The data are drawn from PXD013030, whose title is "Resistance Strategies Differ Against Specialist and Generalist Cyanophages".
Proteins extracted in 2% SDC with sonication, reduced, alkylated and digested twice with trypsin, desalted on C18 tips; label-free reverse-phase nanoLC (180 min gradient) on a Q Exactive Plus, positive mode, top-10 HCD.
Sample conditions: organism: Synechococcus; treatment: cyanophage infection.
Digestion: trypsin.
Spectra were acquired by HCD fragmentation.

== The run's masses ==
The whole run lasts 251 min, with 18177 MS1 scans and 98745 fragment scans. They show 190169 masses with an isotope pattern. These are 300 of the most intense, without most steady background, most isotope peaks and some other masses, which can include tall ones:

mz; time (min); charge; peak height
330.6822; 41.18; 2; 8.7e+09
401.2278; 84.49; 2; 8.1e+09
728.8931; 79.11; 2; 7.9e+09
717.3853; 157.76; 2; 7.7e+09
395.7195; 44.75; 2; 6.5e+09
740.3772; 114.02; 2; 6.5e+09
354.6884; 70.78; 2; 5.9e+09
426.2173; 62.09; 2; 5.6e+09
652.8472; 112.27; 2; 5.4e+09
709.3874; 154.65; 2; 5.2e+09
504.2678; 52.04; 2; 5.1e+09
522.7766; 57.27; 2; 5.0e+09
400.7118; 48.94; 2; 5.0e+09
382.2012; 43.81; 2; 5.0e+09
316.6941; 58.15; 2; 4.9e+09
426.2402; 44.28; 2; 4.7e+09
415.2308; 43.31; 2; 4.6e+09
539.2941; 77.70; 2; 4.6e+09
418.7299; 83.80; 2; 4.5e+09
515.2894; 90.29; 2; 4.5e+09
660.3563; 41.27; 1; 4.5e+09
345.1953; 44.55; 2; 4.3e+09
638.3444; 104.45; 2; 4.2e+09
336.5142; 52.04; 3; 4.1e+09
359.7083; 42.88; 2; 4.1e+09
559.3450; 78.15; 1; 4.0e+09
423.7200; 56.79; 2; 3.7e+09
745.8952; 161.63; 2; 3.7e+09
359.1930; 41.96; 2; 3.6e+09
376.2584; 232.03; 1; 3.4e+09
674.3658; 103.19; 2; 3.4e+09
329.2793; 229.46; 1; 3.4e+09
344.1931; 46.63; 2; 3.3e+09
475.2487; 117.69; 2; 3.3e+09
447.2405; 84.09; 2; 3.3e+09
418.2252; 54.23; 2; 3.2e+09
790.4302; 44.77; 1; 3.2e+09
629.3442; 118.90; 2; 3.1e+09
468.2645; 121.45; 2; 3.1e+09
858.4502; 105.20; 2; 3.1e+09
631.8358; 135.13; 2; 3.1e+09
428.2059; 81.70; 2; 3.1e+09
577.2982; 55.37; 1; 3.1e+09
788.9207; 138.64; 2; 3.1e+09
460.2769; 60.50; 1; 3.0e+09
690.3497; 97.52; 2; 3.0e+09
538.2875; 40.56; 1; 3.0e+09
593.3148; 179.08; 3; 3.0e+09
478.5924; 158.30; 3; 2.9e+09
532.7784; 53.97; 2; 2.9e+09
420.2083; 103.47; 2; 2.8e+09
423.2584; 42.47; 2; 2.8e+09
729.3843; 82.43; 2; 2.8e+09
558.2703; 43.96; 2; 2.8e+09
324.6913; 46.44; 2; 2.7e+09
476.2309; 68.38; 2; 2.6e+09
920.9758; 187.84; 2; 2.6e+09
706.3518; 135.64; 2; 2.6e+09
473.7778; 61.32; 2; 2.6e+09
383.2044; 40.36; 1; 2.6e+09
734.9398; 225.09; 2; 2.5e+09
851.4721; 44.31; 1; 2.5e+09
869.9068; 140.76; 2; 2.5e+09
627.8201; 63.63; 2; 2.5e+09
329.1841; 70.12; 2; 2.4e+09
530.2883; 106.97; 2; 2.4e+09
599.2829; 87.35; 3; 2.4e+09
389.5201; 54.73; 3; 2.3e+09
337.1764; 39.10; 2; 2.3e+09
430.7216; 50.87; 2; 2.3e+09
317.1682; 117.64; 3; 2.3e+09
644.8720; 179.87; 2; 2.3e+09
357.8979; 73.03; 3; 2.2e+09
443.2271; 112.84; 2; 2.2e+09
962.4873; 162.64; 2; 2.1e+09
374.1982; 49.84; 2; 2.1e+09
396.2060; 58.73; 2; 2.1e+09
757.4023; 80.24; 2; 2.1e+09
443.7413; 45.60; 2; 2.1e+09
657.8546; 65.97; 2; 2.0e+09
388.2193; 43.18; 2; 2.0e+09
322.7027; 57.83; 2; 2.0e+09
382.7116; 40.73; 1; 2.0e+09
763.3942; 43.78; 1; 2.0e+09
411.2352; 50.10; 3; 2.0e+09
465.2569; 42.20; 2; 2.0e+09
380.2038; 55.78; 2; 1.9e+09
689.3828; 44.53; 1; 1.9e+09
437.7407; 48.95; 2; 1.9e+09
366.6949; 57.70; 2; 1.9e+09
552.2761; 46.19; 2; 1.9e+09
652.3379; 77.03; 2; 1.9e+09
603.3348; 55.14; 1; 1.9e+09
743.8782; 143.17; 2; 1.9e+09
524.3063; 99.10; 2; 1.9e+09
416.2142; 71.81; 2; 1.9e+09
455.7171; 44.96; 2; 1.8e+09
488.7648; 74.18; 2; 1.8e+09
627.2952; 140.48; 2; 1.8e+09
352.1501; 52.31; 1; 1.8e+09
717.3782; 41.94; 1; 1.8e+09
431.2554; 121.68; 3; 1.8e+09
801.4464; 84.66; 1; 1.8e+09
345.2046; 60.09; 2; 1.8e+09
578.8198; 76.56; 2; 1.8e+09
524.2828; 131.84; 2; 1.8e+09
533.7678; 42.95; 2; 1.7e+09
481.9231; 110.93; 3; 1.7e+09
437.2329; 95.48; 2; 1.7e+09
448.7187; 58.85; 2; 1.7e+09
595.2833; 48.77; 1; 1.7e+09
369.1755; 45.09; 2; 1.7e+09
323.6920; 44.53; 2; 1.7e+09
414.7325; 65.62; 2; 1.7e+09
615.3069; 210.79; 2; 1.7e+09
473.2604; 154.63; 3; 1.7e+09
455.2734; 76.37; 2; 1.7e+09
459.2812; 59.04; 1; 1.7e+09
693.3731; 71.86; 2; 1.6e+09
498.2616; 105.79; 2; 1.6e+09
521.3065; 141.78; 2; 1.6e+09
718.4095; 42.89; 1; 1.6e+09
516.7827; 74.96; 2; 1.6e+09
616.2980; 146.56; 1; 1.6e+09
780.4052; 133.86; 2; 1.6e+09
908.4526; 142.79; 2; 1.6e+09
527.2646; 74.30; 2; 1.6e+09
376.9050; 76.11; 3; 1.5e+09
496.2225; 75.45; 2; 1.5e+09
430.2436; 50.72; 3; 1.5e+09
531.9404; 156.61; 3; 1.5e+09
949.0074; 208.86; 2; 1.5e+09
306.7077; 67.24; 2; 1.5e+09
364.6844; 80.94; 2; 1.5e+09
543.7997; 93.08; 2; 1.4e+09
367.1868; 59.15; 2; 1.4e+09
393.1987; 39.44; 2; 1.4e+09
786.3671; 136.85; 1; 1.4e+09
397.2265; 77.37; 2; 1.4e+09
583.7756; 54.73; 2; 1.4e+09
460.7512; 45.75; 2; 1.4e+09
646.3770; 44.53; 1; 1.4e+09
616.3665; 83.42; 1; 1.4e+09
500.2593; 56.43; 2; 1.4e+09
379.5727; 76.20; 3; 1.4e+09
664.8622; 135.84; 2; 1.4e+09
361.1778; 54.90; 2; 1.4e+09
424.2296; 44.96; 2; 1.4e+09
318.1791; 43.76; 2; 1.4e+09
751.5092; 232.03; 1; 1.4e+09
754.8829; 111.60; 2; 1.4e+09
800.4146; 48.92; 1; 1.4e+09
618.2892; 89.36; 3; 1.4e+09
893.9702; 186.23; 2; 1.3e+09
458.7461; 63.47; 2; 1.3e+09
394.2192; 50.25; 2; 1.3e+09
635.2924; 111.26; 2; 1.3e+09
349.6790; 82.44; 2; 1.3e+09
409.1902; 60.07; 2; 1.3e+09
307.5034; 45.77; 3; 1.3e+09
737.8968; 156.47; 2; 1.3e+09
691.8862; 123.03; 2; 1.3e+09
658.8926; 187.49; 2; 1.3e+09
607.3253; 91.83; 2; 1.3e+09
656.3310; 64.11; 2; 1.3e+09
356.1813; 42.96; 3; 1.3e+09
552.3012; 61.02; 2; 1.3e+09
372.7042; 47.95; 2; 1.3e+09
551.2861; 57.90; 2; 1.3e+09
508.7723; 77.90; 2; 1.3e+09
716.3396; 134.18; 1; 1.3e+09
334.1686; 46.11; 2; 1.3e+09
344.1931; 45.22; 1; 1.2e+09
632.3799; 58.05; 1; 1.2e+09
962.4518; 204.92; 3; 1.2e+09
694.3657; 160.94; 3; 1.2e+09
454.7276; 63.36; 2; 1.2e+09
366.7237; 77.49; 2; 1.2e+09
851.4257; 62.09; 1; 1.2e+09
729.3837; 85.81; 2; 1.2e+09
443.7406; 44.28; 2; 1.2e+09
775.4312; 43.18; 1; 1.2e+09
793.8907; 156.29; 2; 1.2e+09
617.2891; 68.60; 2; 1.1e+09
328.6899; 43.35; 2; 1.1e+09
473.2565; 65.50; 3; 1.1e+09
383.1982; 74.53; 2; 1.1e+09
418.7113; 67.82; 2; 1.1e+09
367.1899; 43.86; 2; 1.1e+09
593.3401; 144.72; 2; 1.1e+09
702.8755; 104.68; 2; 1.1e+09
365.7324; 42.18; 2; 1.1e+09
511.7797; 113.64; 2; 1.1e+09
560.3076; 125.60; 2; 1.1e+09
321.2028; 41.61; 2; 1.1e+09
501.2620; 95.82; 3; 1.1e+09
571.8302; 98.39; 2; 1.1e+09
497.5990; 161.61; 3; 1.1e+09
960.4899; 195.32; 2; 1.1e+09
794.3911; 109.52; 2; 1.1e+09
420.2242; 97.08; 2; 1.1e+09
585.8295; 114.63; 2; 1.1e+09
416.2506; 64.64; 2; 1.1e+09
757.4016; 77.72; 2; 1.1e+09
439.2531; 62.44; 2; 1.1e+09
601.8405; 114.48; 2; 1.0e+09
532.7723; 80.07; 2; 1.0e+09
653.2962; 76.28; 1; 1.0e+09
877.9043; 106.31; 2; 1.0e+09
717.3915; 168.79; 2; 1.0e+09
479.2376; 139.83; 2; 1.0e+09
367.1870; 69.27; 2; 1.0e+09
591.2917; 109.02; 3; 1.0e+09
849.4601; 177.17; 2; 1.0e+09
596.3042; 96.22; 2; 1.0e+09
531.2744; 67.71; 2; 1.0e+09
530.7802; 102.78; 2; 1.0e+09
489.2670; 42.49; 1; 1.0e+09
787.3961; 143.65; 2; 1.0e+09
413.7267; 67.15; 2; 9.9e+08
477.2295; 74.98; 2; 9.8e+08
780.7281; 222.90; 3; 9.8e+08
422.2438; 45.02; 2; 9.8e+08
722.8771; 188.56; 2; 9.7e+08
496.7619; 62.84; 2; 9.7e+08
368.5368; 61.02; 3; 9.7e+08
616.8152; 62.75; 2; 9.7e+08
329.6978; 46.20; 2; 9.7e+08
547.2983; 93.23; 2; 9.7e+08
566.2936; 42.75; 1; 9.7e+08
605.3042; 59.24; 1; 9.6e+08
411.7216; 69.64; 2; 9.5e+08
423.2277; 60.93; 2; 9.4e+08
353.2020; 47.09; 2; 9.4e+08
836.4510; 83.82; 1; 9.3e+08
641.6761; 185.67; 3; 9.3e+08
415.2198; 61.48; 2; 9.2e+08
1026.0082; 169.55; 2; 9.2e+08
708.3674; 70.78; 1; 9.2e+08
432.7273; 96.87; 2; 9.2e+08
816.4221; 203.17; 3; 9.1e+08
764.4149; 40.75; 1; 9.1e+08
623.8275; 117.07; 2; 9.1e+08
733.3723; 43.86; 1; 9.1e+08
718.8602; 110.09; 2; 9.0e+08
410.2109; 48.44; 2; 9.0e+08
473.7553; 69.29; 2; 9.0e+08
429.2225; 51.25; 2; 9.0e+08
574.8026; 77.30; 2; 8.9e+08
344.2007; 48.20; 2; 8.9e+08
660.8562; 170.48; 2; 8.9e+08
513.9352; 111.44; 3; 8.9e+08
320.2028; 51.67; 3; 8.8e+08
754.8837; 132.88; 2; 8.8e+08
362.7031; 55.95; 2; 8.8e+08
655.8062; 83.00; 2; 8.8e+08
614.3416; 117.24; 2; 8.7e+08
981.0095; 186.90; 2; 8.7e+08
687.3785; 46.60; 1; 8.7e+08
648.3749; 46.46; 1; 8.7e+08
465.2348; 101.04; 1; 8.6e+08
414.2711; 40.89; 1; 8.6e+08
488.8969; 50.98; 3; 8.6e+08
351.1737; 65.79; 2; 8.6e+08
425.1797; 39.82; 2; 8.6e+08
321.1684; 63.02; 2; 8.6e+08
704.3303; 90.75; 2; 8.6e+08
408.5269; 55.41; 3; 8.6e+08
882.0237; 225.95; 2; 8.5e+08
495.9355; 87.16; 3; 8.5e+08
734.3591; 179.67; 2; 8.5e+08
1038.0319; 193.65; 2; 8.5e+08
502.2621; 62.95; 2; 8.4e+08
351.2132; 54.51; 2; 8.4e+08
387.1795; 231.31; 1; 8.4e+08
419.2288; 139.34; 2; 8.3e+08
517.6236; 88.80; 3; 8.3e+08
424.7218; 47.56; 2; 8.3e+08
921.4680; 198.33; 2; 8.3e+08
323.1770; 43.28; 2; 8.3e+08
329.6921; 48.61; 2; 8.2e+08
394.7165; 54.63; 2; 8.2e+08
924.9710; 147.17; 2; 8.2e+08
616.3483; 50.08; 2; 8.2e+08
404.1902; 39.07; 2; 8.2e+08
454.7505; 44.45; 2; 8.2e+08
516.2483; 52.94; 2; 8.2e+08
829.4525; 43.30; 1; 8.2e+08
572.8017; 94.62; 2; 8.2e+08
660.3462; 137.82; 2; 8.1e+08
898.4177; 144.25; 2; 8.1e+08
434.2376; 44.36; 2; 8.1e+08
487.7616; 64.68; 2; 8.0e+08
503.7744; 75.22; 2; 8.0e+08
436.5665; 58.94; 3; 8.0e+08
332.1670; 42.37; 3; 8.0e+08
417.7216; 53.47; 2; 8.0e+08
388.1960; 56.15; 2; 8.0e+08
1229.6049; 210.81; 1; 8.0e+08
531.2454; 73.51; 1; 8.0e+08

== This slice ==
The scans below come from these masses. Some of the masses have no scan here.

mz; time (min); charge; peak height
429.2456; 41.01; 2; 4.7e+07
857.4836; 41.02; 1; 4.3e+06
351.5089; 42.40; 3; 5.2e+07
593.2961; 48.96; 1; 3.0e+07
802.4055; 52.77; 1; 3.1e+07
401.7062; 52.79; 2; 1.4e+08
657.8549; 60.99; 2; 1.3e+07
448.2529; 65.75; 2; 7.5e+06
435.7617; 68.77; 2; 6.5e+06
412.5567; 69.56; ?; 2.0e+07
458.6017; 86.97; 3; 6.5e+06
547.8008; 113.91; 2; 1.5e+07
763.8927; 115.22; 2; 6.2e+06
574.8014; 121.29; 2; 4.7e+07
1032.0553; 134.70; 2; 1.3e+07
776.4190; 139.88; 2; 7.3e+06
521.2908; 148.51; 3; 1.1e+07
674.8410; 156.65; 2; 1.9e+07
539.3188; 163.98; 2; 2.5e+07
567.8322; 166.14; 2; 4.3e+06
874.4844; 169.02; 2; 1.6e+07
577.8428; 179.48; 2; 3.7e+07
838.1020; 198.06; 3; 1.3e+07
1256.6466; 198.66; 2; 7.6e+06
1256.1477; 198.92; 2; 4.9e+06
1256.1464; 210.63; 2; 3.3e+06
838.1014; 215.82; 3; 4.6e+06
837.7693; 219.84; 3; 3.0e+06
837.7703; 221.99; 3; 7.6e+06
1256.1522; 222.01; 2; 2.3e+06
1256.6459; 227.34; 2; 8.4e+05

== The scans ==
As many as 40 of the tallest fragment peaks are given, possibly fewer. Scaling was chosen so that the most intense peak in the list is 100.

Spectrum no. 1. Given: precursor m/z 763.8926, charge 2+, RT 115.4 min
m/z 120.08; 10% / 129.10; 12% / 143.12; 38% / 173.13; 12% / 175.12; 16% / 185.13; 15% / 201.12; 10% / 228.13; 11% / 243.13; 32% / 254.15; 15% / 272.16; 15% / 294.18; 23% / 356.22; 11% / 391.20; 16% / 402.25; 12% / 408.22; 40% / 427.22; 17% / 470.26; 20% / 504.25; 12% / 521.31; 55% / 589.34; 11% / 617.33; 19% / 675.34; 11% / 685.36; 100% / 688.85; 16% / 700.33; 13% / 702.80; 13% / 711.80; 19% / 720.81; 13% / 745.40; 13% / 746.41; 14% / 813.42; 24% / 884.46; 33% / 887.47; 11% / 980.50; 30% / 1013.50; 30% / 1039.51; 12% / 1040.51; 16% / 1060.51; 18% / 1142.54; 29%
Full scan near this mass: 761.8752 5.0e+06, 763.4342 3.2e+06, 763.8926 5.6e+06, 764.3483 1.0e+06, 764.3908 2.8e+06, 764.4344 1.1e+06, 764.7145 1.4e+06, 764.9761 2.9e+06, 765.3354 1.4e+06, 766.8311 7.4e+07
Fragment annotation: y_1+ = 175.12, b_2+ = 185.13, b_3-H2O+ = 254.15, b_3+ = 272.16, y_3+ = 402.25, y_6+ = 685.36, y_7+ = 813.42, y_8+ = 884.46, y_9+ = 1013.50, y_10+ = 1142.54
Candidate sequences:
- IASLEEAQPADLNR (0.99)

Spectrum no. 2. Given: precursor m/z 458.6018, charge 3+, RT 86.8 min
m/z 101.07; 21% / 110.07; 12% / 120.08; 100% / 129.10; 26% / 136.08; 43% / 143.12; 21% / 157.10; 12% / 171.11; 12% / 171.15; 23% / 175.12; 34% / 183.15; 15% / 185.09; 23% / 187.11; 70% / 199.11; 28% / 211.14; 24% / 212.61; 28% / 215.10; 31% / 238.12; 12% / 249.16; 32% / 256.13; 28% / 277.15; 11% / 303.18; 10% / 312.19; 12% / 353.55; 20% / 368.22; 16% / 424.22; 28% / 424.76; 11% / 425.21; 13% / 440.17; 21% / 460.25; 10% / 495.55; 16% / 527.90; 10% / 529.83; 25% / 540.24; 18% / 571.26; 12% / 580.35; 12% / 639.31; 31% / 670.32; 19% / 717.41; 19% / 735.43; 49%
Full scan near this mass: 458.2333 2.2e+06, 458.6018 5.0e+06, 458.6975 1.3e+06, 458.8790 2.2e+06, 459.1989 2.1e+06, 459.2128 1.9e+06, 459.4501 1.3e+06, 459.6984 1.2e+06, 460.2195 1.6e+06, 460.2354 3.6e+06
Fragment annotation: H immonium = 110.07, y_1+ = 175.12, a_2+ = 187.11, b_2+ = 215.10, internal-TPL = 312.19, y_9+++ = 353.55, y_6++ = 368.22, y_7++ = 424.76, y_9++ = 529.83, y_10++ = 580.35, y_6-H2O+ = 717.41, y_6+ = 735.43
Candidate sequences:
- DVTPLLPTHKPR (0.90)

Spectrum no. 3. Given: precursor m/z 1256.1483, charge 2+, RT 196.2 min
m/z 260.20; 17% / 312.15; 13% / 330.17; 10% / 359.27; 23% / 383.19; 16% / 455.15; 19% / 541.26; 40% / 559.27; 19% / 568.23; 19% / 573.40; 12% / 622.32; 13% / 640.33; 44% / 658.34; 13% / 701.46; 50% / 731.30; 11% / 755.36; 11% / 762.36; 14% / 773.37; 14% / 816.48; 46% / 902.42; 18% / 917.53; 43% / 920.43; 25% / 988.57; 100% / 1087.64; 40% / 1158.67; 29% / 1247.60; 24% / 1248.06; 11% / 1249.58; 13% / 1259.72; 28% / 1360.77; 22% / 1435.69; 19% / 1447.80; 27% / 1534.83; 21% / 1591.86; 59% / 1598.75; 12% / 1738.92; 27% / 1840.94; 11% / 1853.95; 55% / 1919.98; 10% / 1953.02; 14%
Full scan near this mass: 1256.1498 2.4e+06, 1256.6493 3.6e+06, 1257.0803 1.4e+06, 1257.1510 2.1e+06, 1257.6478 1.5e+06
Fragment annotation: y_2+ = 260.20, b_3-H2O+ = 312.15, b_3+ = 330.17, y_3+ = 359.27, b_4-H2O+ = 383.19, b_6-H2O+ = 541.26, b_6+ = 559.27, y_5+ = 573.40, b_7-H2O+ = 640.33, b_7+ = 658.34, y_7+ = 701.46, b_8-H2O+ = 755.36, b_8+ = 773.37, y_8+ = 816.48, b_9-H2O+ = 902.42, y_9+ = 917.53, y_10+ = 988.57, y_11+ = 1087.64, y_12+ = 1158.67, y_13+ = 1259.72, y_14+ = 1360.77, y_15+ = 1447.80, y_16+ = 1534.83, y_17+ = 1591.86, y_18+ = 1738.92, y_19+ = 1853.95, y_20+ = 1953.02
Candidate sequences:
- DLTAGTVDFGSSTTAVATN[Deamidated]GATIVLK (0.99)

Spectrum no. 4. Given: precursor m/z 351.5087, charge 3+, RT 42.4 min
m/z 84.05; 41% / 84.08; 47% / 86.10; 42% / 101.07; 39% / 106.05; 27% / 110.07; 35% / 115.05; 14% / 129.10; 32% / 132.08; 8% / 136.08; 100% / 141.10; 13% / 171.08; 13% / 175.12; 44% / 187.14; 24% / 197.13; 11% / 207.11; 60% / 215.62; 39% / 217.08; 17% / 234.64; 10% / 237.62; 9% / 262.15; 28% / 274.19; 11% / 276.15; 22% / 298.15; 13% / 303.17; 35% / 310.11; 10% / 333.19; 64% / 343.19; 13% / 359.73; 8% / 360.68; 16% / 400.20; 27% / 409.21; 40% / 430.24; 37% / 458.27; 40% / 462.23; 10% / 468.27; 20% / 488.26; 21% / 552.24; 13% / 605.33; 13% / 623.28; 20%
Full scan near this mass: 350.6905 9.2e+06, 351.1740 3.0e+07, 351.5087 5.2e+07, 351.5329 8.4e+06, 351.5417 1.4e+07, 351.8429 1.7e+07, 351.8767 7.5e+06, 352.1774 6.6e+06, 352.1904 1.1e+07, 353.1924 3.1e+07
Fragment annotation: E-H2O immonium = 84.05, L/I immonium = 86.10, H immonium = 110.07, y_1+ = 175.12, y_4-NH3++ = 207.11, y_4++ = 215.62, y_2+ = 262.15, internal-HGD = 310.11, y_3+ = 333.19, y_4+ = 430.24, b_5+ = 552.24, b_6+ = 623.28
Candidate sequences:
- LEHGDAPASR (0.99)

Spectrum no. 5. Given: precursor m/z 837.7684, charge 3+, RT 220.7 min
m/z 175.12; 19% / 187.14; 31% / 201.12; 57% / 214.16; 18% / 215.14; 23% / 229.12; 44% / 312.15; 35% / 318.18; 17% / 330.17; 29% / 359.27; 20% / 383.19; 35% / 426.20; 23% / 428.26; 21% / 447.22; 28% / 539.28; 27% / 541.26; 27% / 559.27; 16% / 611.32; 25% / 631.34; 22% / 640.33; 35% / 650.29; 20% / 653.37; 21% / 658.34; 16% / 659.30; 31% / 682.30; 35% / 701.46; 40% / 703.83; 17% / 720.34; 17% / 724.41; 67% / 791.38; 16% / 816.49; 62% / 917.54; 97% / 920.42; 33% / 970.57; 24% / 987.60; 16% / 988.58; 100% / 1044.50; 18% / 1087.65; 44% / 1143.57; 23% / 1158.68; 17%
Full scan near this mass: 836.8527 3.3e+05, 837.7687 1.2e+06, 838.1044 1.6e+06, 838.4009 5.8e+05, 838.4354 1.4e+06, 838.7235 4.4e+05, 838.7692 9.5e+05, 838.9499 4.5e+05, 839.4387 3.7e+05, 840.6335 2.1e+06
Same neutral mass as scan 3, in a different charge state, but 25 min later. Recurring here: that scan's b_7+, y_3+, y_7+, y_8+, y_9+, y_10+, y_11+ and y_12+.
Fragment annotation: internal-LT-CO = 187.14, a_2+ = 201.12, internal-LT = 215.14, b_2+ = 229.12, b_3-H2O+ = 312.15, b_3+ = 330.17, y_3+ = 359.27, b_4-H2O+ = 383.19, b_6-H2O+ = 541.26, b_6+ = 559.27, b_7-H2O+ = 640.33, b_7+ = 658.34, y_7+ = 701.46, y_15++ = 724.41, y_8+ = 816.49, y_9+ = 917.54, b_9+ = 920.42, y_10-H2O+ = 970.57, y_10+ = 988.58, y_11+ = 1087.65, y_12+ = 1158.68
Candidate sequences:
- DLTAGTVDFGSSTTAVATN[Deamidated]GATIVLK (0.99)

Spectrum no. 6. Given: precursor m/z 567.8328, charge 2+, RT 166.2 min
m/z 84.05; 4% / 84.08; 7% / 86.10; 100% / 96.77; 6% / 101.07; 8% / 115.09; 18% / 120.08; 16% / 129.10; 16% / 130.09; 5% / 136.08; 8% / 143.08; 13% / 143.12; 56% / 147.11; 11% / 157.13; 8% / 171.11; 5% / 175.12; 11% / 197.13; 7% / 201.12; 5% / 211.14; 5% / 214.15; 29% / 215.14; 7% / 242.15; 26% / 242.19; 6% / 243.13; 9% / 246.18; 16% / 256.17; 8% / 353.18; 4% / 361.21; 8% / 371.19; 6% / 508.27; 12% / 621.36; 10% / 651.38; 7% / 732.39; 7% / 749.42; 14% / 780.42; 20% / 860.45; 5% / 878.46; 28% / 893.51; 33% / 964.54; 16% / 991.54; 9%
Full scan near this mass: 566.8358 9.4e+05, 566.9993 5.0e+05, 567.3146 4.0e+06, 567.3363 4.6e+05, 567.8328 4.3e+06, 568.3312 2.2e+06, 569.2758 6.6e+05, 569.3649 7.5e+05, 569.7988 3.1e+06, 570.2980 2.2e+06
Fragment annotation: E-H2O immonium = 84.05, L/I immonium = 86.10, Y immonium = 136.08, a_1+ = 143.12, b_1+ = 171.11, y_1+ = 175.12, internal-SI = 201.12, a_2+ = 214.15, internal-IE-CO = 215.14, b_2+ = 242.15, internal-IE = 243.13, y_5+ = 651.38, y_6+ = 780.42, y_7+ = 893.51, y_8+ = 964.54
Candidate sequences:
- [Carbamidomethyl]-IAIESILYR (0.85)

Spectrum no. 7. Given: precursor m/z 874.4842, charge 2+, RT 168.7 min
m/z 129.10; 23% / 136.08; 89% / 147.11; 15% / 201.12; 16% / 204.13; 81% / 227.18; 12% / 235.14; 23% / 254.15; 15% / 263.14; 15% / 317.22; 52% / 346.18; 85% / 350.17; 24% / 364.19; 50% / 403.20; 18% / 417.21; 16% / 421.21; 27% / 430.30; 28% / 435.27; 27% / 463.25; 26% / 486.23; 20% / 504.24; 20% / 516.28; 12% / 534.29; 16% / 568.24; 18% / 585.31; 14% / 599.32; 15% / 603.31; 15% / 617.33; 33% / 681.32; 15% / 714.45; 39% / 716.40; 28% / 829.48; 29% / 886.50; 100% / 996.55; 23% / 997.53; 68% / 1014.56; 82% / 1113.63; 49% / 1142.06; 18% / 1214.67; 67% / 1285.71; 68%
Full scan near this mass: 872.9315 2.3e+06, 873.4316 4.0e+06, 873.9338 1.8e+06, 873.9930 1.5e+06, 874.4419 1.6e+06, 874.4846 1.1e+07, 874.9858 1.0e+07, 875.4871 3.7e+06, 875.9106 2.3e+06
Fragment annotation: y_1-H2O+ = 129.10, Y immonium = 136.08, y_1+ = 147.11, b_2+ = 201.12, y_2+ = 204.13, internal-LL = 227.18, internal-YV-CO = 235.14, internal-YV = 263.14, y_3+ = 317.22, b_3-H2O+ = 346.18, internal-SYV = 350.17, b_3+ = 364.19, internal-SYVA = 421.21, y_4+ = 430.30, b_4+ = 463.25, b_5-H2O+ = 516.28, b_5+ = 534.29, y_12-NH3++ = 599.32, b_6-H2O+ = 617.33, y_7+ = 714.45, b_7-H2O+ = 716.40, y_8+ = 829.48, y_9+ = 886.50, y_10-NH3+ = 997.53, y_10+ = 1014.56, y_11+ = 1113.63, y_12+ = 1214.67, y_13+ = 1285.71
Candidate sequences:
- LSYVATVQGN[Deamidated]GNLLIGK (0.98)

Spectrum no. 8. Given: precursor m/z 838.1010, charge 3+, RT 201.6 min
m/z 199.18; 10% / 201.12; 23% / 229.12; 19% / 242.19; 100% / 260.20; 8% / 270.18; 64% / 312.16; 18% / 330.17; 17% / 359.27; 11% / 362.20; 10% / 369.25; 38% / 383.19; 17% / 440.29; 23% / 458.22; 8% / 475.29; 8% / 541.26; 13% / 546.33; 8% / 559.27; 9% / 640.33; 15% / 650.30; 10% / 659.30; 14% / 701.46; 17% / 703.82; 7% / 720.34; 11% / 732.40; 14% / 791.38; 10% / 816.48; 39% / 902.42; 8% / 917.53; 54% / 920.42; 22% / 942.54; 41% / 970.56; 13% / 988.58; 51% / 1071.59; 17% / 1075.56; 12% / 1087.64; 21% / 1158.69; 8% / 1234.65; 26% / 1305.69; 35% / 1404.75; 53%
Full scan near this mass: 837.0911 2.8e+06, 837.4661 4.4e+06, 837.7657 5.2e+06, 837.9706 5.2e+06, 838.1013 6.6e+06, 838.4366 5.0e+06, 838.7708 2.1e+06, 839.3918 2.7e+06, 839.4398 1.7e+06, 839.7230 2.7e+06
Fragment annotation: a_2+ = 201.12, b_2+ = 229.12, y_2-H2O+ = 242.19, y_2+ = 260.20, b_3-H2O+ = 312.16, b_3+ = 330.17, y_3+ = 359.27, b_4-H2O+ = 383.19, b_5+ = 458.22, b_6-H2O+ = 541.26, b_6+ = 559.27, b_7-H2O+ = 640.33, y_7+ = 701.46, y_8+ = 816.48, b_9-H2O+ = 902.42, y_9+ = 917.53, y_10-H2O+ = 970.56, y_10+ = 988.58, y_11+ = 1087.64, y_12+ = 1158.69
Candidate sequences:
- DLTAGTVDFGSSTTAVATN[Deamidated]GATIVLK at M+1 (0.90)

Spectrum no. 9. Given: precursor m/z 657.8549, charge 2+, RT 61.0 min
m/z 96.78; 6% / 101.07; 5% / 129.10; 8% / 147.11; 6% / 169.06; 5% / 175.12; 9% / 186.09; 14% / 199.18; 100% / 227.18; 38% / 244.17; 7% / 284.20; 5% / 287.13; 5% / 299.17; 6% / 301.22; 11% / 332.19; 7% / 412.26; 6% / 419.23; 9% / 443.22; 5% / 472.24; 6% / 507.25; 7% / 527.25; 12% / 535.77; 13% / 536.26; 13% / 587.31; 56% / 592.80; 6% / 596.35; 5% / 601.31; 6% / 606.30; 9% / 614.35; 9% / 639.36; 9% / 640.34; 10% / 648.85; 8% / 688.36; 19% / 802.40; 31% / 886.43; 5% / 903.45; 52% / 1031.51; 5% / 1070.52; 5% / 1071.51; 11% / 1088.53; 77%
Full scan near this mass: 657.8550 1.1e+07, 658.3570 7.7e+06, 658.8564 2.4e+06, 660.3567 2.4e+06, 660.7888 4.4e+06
Fragment annotation: Q immonium = 101.07, y_1-H2O+ = 129.10, y_1+ = 147.11, internal-GQ = 186.09, a_2+ = 199.18, b_2+ = 227.18, b_3+ = 284.20, internal-GQT = 287.13, internal-IGQ = 299.17, y_4+ = 332.19, b_4+ = 412.26, y_5+ = 419.23, y_10-H2O++ = 443.22, y_11-H2O++ = 507.25, y_12-H2O++ = 535.77, y_12-NH3++ = 536.26, y_7+ = 587.31, y_13-NH3++ = 592.80, y_13++ = 601.31, parent-H2O++ = 648.85, y_8+ = 688.36, y_9+ = 802.40, y_10-NH3+ = 886.43, y_10+ = 903.45, y_11+ = 1031.51, y_12-H2O+ = 1070.52, y_12-NH3+ = 1071.51, y_12+ = 1088.53
Candidate sequences:
- LIGQTNTPASGGAK (0.99)

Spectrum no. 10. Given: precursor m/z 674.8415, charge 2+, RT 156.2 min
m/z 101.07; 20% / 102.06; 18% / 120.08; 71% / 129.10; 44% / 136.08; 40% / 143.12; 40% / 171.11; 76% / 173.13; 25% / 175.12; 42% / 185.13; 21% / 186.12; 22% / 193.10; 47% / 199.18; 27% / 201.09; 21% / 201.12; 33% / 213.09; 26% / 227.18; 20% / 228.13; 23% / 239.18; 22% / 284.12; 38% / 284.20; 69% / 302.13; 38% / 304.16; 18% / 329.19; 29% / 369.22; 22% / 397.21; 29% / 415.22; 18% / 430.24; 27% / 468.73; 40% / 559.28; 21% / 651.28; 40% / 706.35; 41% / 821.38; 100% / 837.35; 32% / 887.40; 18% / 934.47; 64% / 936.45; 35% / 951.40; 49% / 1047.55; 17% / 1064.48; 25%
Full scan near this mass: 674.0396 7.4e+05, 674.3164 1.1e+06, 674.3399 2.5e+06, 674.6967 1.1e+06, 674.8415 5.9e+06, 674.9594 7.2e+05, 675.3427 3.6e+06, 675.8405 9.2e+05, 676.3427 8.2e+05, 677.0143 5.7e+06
Fragment annotation: a_1+ = 102.06, F immonium = 120.08, y_1+ = 175.12, internal-AL = 185.13, internal-LL-CO = 199.18, b_2-H2O+ = 213.09, internal-LL = 227.18, b_3-H2O+ = 284.12, b_3+ = 302.13, y_3+ = 329.19, b_4-H2O+ = 397.21, b_4+ = 415.22, y_4+ = 430.24, y_5+ = 559.28, y_6+ = 706.35, y_7+ = 821.38, y_8+ = 934.47, y_9+ = 1047.55
Candidate sequences:
- ETALLDFETPGR (0.99)

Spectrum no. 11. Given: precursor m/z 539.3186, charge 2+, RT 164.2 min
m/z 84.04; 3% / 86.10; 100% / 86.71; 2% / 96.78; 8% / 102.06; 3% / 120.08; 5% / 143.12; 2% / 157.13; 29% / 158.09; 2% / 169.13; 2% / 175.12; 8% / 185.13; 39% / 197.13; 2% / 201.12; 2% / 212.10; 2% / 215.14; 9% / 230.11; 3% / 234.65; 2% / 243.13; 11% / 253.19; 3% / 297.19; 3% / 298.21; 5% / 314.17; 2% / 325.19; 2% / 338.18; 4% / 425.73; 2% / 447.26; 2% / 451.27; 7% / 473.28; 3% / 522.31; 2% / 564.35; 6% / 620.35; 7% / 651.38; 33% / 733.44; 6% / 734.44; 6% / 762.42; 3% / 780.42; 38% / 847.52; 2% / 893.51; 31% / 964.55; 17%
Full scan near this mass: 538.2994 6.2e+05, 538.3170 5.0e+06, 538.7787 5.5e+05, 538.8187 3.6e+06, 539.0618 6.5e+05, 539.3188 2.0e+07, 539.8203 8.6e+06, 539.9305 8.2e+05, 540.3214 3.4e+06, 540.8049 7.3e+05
Against scan 6, the neutral mass is about 57.03 Da lighter. Recurring here: scan 6's y_1+, y_5+, y_6+, y_7+ and y_8+.
Fragment annotation: E-H2O immonium = 84.04, L/I immonium = 86.10, E immonium = 102.06, a_2+ = 157.13, y_1-NH3+ = 158.09, y_1+ = 175.12, b_2+ = 185.13, internal-SI = 201.12, internal-IE-CO = 215.14, internal-IE = 243.13, b_3+ = 298.21, internal-AIE = 314.17, y_2+ = 338.18, y_7++ = 447.26, y_3+ = 451.27, y_4+ = 564.35, y_5+ = 651.38, y_6-H2O+ = 762.42, y_6+ = 780.42, y_7+ = 893.51, y_8+ = 964.55
Candidate sequences:
- IAIESILYR (0.99)

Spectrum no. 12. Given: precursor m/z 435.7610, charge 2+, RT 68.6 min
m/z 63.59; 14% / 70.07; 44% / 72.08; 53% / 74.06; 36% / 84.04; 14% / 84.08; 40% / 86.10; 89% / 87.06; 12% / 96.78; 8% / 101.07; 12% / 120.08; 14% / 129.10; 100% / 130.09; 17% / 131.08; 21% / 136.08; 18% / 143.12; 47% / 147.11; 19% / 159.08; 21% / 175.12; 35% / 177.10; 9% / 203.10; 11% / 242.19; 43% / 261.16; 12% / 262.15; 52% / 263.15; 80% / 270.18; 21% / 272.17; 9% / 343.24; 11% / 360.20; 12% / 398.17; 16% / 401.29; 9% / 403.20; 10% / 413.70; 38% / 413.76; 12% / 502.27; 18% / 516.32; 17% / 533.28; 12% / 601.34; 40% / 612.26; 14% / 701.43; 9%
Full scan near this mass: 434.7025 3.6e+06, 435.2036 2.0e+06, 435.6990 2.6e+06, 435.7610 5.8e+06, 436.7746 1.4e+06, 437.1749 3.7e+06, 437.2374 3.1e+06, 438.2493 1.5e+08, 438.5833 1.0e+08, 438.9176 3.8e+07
Fragment annotation: V immonium = 72.08, L/I immonium = 86.10, a_1+ = 129.10, y_1+ = 175.12, a_2+ = 242.19, b_2+ = 270.18, y_5+ = 403.20, y_6+ = 502.27, y_7+ = 601.34
Candidate sequences:
- [Carbamidomethyl]-VLVVGGGGR (0.55)

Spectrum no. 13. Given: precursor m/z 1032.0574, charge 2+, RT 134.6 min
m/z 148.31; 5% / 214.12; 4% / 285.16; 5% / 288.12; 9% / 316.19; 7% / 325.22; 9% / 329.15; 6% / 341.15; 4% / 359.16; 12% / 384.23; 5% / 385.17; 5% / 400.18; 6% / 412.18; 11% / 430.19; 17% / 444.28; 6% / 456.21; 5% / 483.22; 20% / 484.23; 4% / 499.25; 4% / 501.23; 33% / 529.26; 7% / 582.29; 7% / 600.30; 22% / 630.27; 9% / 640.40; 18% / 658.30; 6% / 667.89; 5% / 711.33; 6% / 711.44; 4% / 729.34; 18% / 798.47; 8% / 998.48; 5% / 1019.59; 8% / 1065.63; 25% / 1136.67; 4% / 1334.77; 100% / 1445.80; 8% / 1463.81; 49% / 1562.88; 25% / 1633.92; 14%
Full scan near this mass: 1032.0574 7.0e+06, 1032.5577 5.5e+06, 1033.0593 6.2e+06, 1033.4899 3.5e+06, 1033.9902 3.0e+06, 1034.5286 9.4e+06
Fragment annotation: internal-AAA = 214.12, internal-AAAA = 285.16, b_3+ = 288.12, y_3+ = 316.19, internal-PVK = 325.22, internal-DAAA = 329.15, b_4-H2O+ = 341.15, b_4+ = 359.16, b_5-H2O+ = 412.18, b_5+ = 430.19, y_4+ = 444.28, b_6-H2O+ = 483.22, b_6+ = 501.23, b_7-H2O+ = 582.29, b_7+ = 600.30, y_6+ = 640.40, y_14++ = 667.89, b_8-H2O+ = 711.33, y_7+ = 711.44, b_8+ = 729.34, y_8+ = 798.47, b_11+ = 998.48, y_11+ = 1065.63, y_12+ = 1136.67, y_14+ = 1334.77, y_15-H2O+ = 1445.80, y_15+ = 1463.81, y_16+ = 1562.88, y_17+ = 1633.92
Candidate sequences:
- TDAAAAVEPTAPAVSAPVKPTV (0.99)

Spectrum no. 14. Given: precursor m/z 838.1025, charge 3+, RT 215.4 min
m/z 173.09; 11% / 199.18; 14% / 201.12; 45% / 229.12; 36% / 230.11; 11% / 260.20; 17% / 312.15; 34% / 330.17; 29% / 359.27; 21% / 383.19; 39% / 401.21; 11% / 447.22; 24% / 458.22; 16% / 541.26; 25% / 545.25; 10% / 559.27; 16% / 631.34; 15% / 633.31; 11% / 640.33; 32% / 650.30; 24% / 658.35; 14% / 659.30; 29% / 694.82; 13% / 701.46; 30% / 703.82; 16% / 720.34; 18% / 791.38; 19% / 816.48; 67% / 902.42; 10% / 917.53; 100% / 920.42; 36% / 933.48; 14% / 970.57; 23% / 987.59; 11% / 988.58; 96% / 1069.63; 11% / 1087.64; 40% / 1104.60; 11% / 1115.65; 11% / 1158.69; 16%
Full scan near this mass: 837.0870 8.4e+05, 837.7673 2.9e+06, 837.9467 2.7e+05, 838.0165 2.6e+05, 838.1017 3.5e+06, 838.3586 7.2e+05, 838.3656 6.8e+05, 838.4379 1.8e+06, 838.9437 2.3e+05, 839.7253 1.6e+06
Fragment annotation: internal-TA = 173.09, a_2+ = 201.12, b_2+ = 229.12, internal-TAG = 230.11, y_2+ = 260.20, b_3-H2O+ = 312.15, b_3+ = 330.17, y_3+ = 359.27, b_4-H2O+ = 383.19, b_4+ = 401.21, b_5+ = 458.22, b_6-H2O+ = 541.26, b_6+ = 559.27, b_7-H2O+ = 640.33, b_7+ = 658.35, y_7+ = 701.46, y_8+ = 816.48, b_9-H2O+ = 902.42, y_9+ = 917.53, b_9+ = 920.42, y_10-H2O+ = 970.57, y_10+ = 988.58, y_11-H2O+ = 1069.63, y_11+ = 1087.64, y_12+ = 1158.69
Candidate sequences:
- DLTAGTVDFGSSTTAVATN[Deamidated]GATIVLK at M+1 (0.90)

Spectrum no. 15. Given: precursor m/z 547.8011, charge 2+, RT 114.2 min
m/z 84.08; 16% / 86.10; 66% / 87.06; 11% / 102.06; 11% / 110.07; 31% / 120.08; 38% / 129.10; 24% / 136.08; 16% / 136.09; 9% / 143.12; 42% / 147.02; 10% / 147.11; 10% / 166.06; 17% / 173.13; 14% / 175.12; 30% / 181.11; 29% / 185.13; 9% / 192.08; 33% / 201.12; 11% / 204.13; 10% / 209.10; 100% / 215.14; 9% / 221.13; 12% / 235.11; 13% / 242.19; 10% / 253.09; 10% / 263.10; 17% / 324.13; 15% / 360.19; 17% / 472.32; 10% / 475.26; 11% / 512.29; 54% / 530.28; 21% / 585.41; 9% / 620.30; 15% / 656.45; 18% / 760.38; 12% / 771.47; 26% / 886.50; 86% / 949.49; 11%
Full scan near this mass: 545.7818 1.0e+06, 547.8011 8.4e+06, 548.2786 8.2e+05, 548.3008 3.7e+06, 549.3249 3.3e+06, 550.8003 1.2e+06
Fragment annotation: L/I immonium = 86.10, H immonium = 110.07, y_1+ = 175.12, a_2+ = 181.11, internal-AL = 185.13, b_2+ = 209.10, internal-HD = 253.09, b_3+ = 324.13, y_4+ = 472.32, y_9++ = 512.29, y_5+ = 585.41, y_6+ = 656.45, y_7+ = 771.47, y_8+ = 886.50
Candidate sequences:
- AHDDALAILR (0.99)

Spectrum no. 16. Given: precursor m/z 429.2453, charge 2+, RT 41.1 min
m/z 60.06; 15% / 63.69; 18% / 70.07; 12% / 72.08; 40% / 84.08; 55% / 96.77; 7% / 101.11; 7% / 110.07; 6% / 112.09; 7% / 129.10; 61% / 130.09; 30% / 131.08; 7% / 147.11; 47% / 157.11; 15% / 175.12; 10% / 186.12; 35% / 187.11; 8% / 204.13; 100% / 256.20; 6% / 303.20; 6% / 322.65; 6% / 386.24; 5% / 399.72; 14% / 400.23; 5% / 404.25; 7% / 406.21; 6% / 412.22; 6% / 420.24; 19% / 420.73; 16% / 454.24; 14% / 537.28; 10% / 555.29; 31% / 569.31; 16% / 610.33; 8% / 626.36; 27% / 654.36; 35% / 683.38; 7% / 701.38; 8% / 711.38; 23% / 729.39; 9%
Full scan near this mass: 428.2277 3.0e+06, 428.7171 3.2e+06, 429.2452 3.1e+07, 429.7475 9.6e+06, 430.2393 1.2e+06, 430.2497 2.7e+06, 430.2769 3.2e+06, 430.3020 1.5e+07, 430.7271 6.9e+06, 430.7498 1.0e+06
Fragment annotation: P immonium = 70.07, V immonium = 72.08, K-NH3 immonium = 84.08, K immonium = 101.11, R-NH3 immonium = 112.09, y_1-H2O+ = 129.10, y_1-NH3+ = 130.09, y_1+ = 147.11, y_2-H2O+ = 186.12, y_2-NH3+ = 187.11, y_2+ = 204.13, y_3+ = 303.20, y_4-H2O+ = 386.24, y_4+ = 404.25, parent-H2O++ = 420.24, parent-NH3++ = 420.73, b_4+ = 454.24, b_5-H2O+ = 537.28, b_5+ = 555.29, a_6+ = 626.36, b_6+ = 654.36, a_7+ = 683.38, y_7+ = 701.38, b_7+ = 711.38
Candidate sequences:
- RPAETVGK (0.99)

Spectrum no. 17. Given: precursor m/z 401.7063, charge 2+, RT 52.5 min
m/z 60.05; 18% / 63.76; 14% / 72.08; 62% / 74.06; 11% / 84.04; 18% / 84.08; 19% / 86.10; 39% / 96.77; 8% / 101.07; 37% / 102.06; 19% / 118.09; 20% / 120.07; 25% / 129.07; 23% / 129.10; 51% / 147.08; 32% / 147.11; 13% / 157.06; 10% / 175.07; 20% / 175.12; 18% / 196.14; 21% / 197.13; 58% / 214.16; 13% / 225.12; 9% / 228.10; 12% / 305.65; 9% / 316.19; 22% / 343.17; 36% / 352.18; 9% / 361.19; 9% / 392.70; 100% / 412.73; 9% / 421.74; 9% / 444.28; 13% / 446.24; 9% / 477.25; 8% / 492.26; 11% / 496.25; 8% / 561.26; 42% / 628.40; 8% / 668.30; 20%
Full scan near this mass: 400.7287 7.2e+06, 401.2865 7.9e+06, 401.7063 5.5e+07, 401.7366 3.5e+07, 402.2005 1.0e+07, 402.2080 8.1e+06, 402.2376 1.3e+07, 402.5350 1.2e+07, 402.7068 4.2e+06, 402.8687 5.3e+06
Fragment annotation: V immonium = 72.08, Q-NH3 immonium = 84.04, L/I immonium = 86.10, a_1+ = 101.07, y_1+ = 118.09, a_2+ = 214.16, b_2-NH3+ = 225.12, b_5-H2O++ = 305.65, b_6++ = 343.17, parent-H2O++ = 392.70, y_4+ = 446.24, b_4-NH3+ = 496.25, y_5+ = 561.26, b_6-NH3+ = 668.30
Candidate sequences:
- QIDRDGV (0.85)

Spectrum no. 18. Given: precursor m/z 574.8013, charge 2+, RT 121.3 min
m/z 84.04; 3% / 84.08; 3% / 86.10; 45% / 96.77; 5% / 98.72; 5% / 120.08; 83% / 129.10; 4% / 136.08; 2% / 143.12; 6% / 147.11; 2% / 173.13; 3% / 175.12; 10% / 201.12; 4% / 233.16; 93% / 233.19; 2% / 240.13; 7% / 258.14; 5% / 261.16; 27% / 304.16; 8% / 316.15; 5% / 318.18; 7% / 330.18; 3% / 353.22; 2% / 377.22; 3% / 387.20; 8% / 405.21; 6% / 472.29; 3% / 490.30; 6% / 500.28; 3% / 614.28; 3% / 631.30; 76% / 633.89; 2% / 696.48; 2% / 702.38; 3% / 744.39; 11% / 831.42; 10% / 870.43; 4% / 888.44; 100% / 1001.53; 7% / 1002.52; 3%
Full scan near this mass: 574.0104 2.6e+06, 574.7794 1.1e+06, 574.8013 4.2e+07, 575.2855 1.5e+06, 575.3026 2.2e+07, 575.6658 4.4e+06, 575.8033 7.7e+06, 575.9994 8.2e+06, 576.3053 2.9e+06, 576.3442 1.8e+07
Fragment annotation: E-H2O immonium = 84.04, L/I immonium = 86.10, F immonium = 120.08, internal-SL-CO = 173.13, y_1+ = 175.12, internal-SL = 201.12, a_2+ = 233.16, internal-LGS-H2O = 240.13, internal-LGS = 258.14, b_2+ = 261.16, y_2+ = 304.16, y_5++ = 316.15, b_3+ = 318.18, a_4+ = 377.22, b_4-H2O+ = 387.20, b_4+ = 405.21, b_5-H2O+ = 500.28, y_5-NH3+ = 614.28, y_5+ = 631.30, y_6+ = 744.39, y_7+ = 831.42, y_8-H2O+ = 870.43, y_8+ = 888.44, y_9+ = 1001.53
Candidate sequences:
- FLGSLPTEER (0.99)

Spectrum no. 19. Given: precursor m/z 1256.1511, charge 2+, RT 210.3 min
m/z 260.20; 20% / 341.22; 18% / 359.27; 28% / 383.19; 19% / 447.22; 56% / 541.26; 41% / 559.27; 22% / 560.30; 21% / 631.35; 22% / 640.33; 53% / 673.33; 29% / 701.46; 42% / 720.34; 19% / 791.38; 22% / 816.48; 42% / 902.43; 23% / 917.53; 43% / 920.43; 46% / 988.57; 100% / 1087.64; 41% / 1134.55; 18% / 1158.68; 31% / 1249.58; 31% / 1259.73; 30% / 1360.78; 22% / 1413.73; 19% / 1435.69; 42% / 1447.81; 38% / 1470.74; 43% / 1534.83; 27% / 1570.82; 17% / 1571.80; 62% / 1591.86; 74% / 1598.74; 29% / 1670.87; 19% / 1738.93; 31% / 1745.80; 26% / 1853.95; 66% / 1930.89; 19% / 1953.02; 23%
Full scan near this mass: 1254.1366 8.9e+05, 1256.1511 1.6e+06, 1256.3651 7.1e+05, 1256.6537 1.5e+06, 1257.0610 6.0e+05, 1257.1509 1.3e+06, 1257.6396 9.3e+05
The same neutral mass as scan 5, in a different charge state, but 10 min earlier. Recurring here: that scan's b_9+, y_3+, y_7+, y_8+, y_9+, y_10+, y_11+ and y_12+.
Fragment annotation: y_2+ = 260.20, y_3+ = 359.27, b_4-H2O+ = 383.19, b_6-H2O+ = 541.26, b_6+ = 559.27, b_7-H2O+ = 640.33, y_7+ = 701.46, y_8+ = 816.48, b_9-H2O+ = 902.43, y_9+ = 917.53, b_9+ = 920.43, y_10+ = 988.57, y_11+ = 1087.64, y_12+ = 1158.68, y_13+ = 1259.73, y_14+ = 1360.78, y_15+ = 1447.81, y_16+ = 1534.83, y_17+ = 1591.86, y_18+ = 1738.93, y_19+ = 1853.95, y_20+ = 1953.02
Candidate sequences:
- DLTAGTVDFGSSTTAVATN[Deamidated]GATIVLK (0.99)

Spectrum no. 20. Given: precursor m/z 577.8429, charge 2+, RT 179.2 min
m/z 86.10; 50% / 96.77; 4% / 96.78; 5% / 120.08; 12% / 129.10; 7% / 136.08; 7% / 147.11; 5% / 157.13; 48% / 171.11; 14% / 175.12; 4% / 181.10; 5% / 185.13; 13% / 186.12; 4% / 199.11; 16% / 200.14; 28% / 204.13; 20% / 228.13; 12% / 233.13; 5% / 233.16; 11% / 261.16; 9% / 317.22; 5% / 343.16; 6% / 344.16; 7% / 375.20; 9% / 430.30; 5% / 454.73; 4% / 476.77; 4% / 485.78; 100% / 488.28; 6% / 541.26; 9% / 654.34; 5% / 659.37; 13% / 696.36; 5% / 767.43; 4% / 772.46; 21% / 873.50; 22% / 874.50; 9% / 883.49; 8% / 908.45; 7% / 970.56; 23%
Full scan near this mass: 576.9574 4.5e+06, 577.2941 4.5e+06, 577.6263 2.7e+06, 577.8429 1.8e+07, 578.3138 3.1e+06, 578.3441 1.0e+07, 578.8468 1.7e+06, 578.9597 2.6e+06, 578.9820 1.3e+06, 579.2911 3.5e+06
Fragment annotation: L/I immonium = 86.10, y_1-H2O+ = 129.10, y_1+ = 147.11, a_2+ = 157.13, internal-IG = 171.11, internal-PT-H2O = 181.10, b_2+ = 185.13, y_2-H2O+ = 186.12, internal-PT = 199.11, internal-IN-CO = 200.14, y_2+ = 204.13, internal-IN = 228.13, y_3+ = 317.22, internal-IND = 343.16, y_4+ = 430.30, y_9-H2O++ = 476.77, y_9++ = 485.78, internal-PTIND = 541.26, internal-PTINDL = 654.34, y_6+ = 659.37, y_7+ = 772.46, y_8+ = 873.50, y_9+ = 970.56
Candidate sequences:
- ALPTINDLIGK (0.99)

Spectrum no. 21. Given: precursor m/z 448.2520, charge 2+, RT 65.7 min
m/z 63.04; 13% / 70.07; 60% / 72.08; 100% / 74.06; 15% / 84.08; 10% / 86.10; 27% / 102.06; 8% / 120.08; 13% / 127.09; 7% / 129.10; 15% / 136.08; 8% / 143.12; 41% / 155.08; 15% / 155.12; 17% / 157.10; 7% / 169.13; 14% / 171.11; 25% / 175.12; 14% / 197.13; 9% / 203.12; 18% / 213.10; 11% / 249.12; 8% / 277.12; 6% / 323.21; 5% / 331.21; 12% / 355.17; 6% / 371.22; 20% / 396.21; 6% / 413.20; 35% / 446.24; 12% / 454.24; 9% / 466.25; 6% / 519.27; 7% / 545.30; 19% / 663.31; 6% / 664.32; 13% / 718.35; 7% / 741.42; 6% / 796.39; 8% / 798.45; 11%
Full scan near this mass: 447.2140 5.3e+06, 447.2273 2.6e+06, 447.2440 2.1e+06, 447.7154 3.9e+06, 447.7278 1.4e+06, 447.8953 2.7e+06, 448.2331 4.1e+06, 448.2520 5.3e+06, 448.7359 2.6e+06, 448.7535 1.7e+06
Fragment annotation: P immonium = 70.07, V immonium = 72.08, a_2+ = 127.09, internal-GV-CO = 129.10, b_2+ = 155.08, internal-GV = 157.10, internal-PV-CO = 169.13, y_1+ = 175.12, internal-PV = 197.13, y_3+ = 331.21, y_7++ = 371.22, y_4+ = 446.24, y_5+ = 545.30, y_7+ = 741.42, y_8+ = 798.45
Candidate sequences:
- PGPVVN[Deamidated]GVR (0.99)

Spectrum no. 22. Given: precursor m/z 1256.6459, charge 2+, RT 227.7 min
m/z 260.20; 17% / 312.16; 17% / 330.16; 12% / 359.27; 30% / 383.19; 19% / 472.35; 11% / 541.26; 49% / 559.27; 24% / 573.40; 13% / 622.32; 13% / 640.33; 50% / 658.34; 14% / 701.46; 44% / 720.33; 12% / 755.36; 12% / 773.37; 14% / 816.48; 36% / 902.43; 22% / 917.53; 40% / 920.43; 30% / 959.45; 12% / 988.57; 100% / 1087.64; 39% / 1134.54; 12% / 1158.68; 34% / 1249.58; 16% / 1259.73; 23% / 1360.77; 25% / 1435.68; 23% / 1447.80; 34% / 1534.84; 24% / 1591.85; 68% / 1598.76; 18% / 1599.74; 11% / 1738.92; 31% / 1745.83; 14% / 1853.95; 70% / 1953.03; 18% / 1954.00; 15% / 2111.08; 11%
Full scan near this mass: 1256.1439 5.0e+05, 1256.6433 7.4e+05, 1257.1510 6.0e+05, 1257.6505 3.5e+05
Fragment annotation: y_2+ = 260.20, b_3-H2O+ = 312.16, b_3+ = 330.16, y_3+ = 359.27, b_4-H2O+ = 383.19, y_4+ = 472.35, b_6-H2O+ = 541.26, b_6+ = 559.27, y_5+ = 573.40, b_7-H2O+ = 640.33, b_7+ = 658.34, y_7+ = 701.46, b_8-H2O+ = 755.36, b_8+ = 773.37, y_8+ = 816.48, b_9-H2O+ = 902.43, y_9+ = 917.53, b_9+ = 920.43, b_10-H2O+ = 959.45, y_10+ = 988.57, y_11+ = 1087.64, y_12+ = 1158.68, y_13+ = 1259.73, y_14+ = 1360.77, y_15+ = 1447.80, y_16+ = 1534.84, y_17+ = 1591.85, y_18+ = 1738.92, y_19+ = 1853.95, y_20+ = 1953.03, y_22+ = 2111.08
Candidate sequences:
- DLTAGTVDFGSSTTAVATN[Deamidated]GATIVLK at M+1 (0.90)

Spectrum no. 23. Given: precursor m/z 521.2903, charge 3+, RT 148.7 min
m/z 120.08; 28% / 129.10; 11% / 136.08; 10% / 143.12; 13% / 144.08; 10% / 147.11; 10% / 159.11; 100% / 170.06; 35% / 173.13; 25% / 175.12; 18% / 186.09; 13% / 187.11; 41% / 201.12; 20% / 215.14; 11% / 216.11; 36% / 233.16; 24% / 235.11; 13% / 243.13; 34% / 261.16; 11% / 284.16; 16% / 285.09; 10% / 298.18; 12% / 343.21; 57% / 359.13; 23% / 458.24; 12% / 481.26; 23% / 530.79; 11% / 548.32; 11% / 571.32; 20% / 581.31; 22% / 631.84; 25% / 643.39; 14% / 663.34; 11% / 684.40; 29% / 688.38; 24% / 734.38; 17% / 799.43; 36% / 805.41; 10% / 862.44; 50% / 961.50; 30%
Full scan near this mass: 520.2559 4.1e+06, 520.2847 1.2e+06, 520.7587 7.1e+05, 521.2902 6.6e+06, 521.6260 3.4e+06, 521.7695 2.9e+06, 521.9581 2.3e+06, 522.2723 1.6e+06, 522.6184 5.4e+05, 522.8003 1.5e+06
Fragment annotation: F immonium = 120.08, y_1+ = 175.12, b_2+ = 215.14, b_3-H2O+ = 284.16
Candidate sequences:
- ITSVN[Deamidated]PTFARGAGIR at M+1 (0.30)

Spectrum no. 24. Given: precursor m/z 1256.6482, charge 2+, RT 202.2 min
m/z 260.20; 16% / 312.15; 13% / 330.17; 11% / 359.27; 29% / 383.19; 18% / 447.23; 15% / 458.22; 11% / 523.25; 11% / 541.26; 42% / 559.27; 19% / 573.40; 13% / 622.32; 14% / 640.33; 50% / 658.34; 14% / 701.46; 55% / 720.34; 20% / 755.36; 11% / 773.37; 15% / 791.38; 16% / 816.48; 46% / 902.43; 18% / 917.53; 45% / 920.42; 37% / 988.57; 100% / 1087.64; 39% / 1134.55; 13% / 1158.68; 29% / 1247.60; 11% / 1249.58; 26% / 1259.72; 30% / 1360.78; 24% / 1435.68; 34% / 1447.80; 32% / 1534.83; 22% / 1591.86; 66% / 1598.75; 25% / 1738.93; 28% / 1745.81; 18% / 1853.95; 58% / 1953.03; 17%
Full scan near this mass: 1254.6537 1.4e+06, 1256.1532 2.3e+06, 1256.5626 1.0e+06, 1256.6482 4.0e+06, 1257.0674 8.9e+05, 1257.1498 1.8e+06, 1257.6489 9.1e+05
Fragment annotation: y_2+ = 260.20, b_3-H2O+ = 312.15, b_3+ = 330.17, y_3+ = 359.27, b_4-H2O+ = 383.19, b_5+ = 458.22, b_6-H2O+ = 541.26, b_6+ = 559.27, y_5+ = 573.40, b_7-H2O+ = 640.33, b_7+ = 658.34, y_7+ = 701.46, b_8-H2O+ = 755.36, b_8+ = 773.37, y_8+ = 816.48, b_9-H2O+ = 902.43, y_9+ = 917.53, y_10+ = 988.57, y_11+ = 1087.64, y_12+ = 1158.68, y_13+ = 1259.72, y_14+ = 1360.78, y_15+ = 1447.80, y_16+ = 1534.83, y_17+ = 1591.86, y_18+ = 1738.93, y_19+ = 1853.95, y_20+ = 1953.03
Candidate sequences:
- DLTAGTVDFGSSTTAVATN[Deamidated]GATIVLK at M+1 (0.90)

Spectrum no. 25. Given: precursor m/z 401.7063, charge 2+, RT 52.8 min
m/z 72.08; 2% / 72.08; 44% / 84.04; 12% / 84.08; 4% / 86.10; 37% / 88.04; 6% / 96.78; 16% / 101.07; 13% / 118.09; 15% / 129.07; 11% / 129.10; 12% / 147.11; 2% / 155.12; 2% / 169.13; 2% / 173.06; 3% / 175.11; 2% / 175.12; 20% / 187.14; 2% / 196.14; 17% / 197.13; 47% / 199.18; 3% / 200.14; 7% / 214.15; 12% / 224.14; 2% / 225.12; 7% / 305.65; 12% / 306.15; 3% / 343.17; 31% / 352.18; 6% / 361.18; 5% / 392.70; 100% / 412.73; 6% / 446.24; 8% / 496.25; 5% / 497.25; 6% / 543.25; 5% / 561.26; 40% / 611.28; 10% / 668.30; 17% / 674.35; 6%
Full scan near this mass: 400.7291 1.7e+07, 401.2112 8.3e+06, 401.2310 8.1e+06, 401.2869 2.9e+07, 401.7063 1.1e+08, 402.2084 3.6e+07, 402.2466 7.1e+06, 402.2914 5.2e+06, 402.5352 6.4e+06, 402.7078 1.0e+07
The same precursor as scan 17 and at about the same time. The peaks in common include that scan's b_6++, y_1+, y_4+ and y_5+.
Fragment annotation: V immonium = 72.08, Q-NH3 immonium = 84.04, L/I immonium = 86.10, D immonium = 88.04, a_1+ = 101.07, y_1+ = 118.09, internal-DG = 173.06, y_2+ = 175.11, a_2+ = 214.15, b_2-H2O+ = 224.14, b_2-NH3+ = 225.12, b_5-H2O++ = 305.65, b_6++ = 343.17, parent-H2O++ = 392.70, y_4+ = 446.24, b_4-NH3+ = 496.25, y_5-H2O+ = 543.25, y_5+ = 561.26, b_5-NH3+ = 611.28, b_6-NH3+ = 668.30, y_6+ = 674.35
Candidate sequences:
- QIDRDGV (0.98)

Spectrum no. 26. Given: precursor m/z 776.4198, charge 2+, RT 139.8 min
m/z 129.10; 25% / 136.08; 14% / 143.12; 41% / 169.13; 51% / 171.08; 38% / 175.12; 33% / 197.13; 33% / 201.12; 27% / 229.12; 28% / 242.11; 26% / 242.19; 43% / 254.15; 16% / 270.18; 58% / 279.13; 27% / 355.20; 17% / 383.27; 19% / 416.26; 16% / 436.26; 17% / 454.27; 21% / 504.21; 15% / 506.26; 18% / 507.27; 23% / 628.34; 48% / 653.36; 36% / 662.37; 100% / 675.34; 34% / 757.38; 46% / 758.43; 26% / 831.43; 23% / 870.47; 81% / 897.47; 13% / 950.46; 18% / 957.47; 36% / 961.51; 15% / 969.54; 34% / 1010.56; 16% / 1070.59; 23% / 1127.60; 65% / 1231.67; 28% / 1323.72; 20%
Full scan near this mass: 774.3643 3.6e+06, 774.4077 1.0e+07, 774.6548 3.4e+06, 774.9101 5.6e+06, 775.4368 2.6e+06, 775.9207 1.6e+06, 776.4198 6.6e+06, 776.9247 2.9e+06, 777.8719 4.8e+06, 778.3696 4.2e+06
Fragment annotation: internal-PV-CO = 169.13, y_1+ = 175.12, internal-PV = 197.13, a_2+ = 201.12, b_2+ = 229.12, internal-PVG = 254.15, internal-PVGT = 355.20, y_4+ = 416.26, internal-PVGTV = 454.27, y_6+ = 628.34, y_13-H2O++ = 653.36, y_13++ = 662.37, y_7+ = 757.38, y_8+ = 870.47, y_9+ = 969.54, y_10+ = 1070.59, y_11+ = 1127.60, y_13+ = 1323.72
Candidate sequences:
- VEPVGTVIEPDAIGR (0.99)

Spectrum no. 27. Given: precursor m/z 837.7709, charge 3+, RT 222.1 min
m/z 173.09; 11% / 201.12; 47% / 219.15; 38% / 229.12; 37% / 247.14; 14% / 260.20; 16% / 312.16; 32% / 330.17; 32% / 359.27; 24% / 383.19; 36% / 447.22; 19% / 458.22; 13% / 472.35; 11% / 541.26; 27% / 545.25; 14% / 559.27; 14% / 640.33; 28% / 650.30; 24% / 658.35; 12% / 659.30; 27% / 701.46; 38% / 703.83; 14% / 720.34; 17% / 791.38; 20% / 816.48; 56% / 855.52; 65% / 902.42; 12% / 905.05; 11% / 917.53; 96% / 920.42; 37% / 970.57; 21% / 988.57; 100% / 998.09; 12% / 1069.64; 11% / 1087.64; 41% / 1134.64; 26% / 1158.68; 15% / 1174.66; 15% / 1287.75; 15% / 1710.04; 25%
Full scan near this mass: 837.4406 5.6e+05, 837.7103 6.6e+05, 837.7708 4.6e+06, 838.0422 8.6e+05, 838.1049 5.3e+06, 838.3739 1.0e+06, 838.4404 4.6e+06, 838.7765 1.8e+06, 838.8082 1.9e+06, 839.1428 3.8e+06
Same neutral mass as scan 19, at another charge, but 12 min later. The peaks in common include that scan's y_2+, y_3+, y_7+, y_8+, y_9+, y_10+, y_11+ and y_12+.
Fragment annotation: internal-TA = 173.09, a_2+ = 201.12, b_2+ = 229.12, y_2+ = 260.20, b_3-H2O+ = 312.16, b_3+ = 330.17, y_3+ = 359.27, b_4-H2O+ = 383.19, b_5+ = 458.22, y_4+ = 472.35, b_6-H2O+ = 541.26, b_6+ = 559.27, b_7-H2O+ = 640.33, b_7+ = 658.35, y_7+ = 701.46, y_8+ = 816.48, b_9-H2O+ = 902.42, y_9+ = 917.53, b_9+ = 920.42, y_10-H2O+ = 970.57, y_10+ = 988.57, y_11-H2O+ = 1069.64, y_11+ = 1087.64, y_12+ = 1158.68
Candidate sequences:
- DLTAGTVDFGSSTTAVATN[Deamidated]GATIVLK (0.90)

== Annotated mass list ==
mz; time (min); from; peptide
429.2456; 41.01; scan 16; RPAETVGK
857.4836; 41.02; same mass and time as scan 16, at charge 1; RPAETVGK
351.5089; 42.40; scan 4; LEHGDAPASR
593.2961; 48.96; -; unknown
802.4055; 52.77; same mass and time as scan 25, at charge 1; QIDRDGV
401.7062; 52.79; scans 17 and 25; QIDRDGV
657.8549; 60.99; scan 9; LIGQTNTPASGGAK
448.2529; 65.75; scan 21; PGPVVN[Deamidated]GVR
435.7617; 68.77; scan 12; [Carbamidomethyl]-VLVVGGGGR (uncertain)
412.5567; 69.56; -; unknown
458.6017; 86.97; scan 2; DVTPLLPTHKPR
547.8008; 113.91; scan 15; AHDDALAILR
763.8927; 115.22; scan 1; IASLEEAQPADLNR
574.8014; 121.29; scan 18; FLGSLPTEER
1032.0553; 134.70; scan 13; TDAAAAVEPTAPAVSAPVKPTV
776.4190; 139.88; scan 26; VEPVGTVIEPDAIGR
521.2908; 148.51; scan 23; ITSVN[Deamidated]PTFARGAGIR at M+1 (only a guess)
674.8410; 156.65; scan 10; ETALLDFETPGR
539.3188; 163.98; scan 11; IAIESILYR
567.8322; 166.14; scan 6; [Carbamidomethyl]-IAIESILYR
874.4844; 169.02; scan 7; LSYVATVQGN[Deamidated]GNLLIGK
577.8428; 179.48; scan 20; ALPTINDLIGK
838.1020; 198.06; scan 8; DLTAGTVDFGSSTTAVATN[Deamidated]GATIVLK at M+1
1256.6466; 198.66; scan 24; DLTAGTVDFGSSTTAVATN[Deamidated]GATIVLK at M+1
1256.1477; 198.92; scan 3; DLTAGTVDFGSSTTAVATN[Deamidated]GATIVLK
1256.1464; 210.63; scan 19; DLTAGTVDFGSSTTAVATN[Deamidated]GATIVLK
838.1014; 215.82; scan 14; DLTAGTVDFGSSTTAVATN[Deamidated]GATIVLK at M+1
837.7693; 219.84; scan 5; DLTAGTVDFGSSTTAVATN[Deamidated]GATIVLK
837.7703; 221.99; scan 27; DLTAGTVDFGSSTTAVATN[Deamidated]GATIVLK
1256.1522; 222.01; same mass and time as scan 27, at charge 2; DLTAGTVDFGSSTTAVATN[Deamidated]GATIVLK
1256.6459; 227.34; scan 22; DLTAGTVDFGSSTTAVATN[Deamidated]GATIVLK at M+1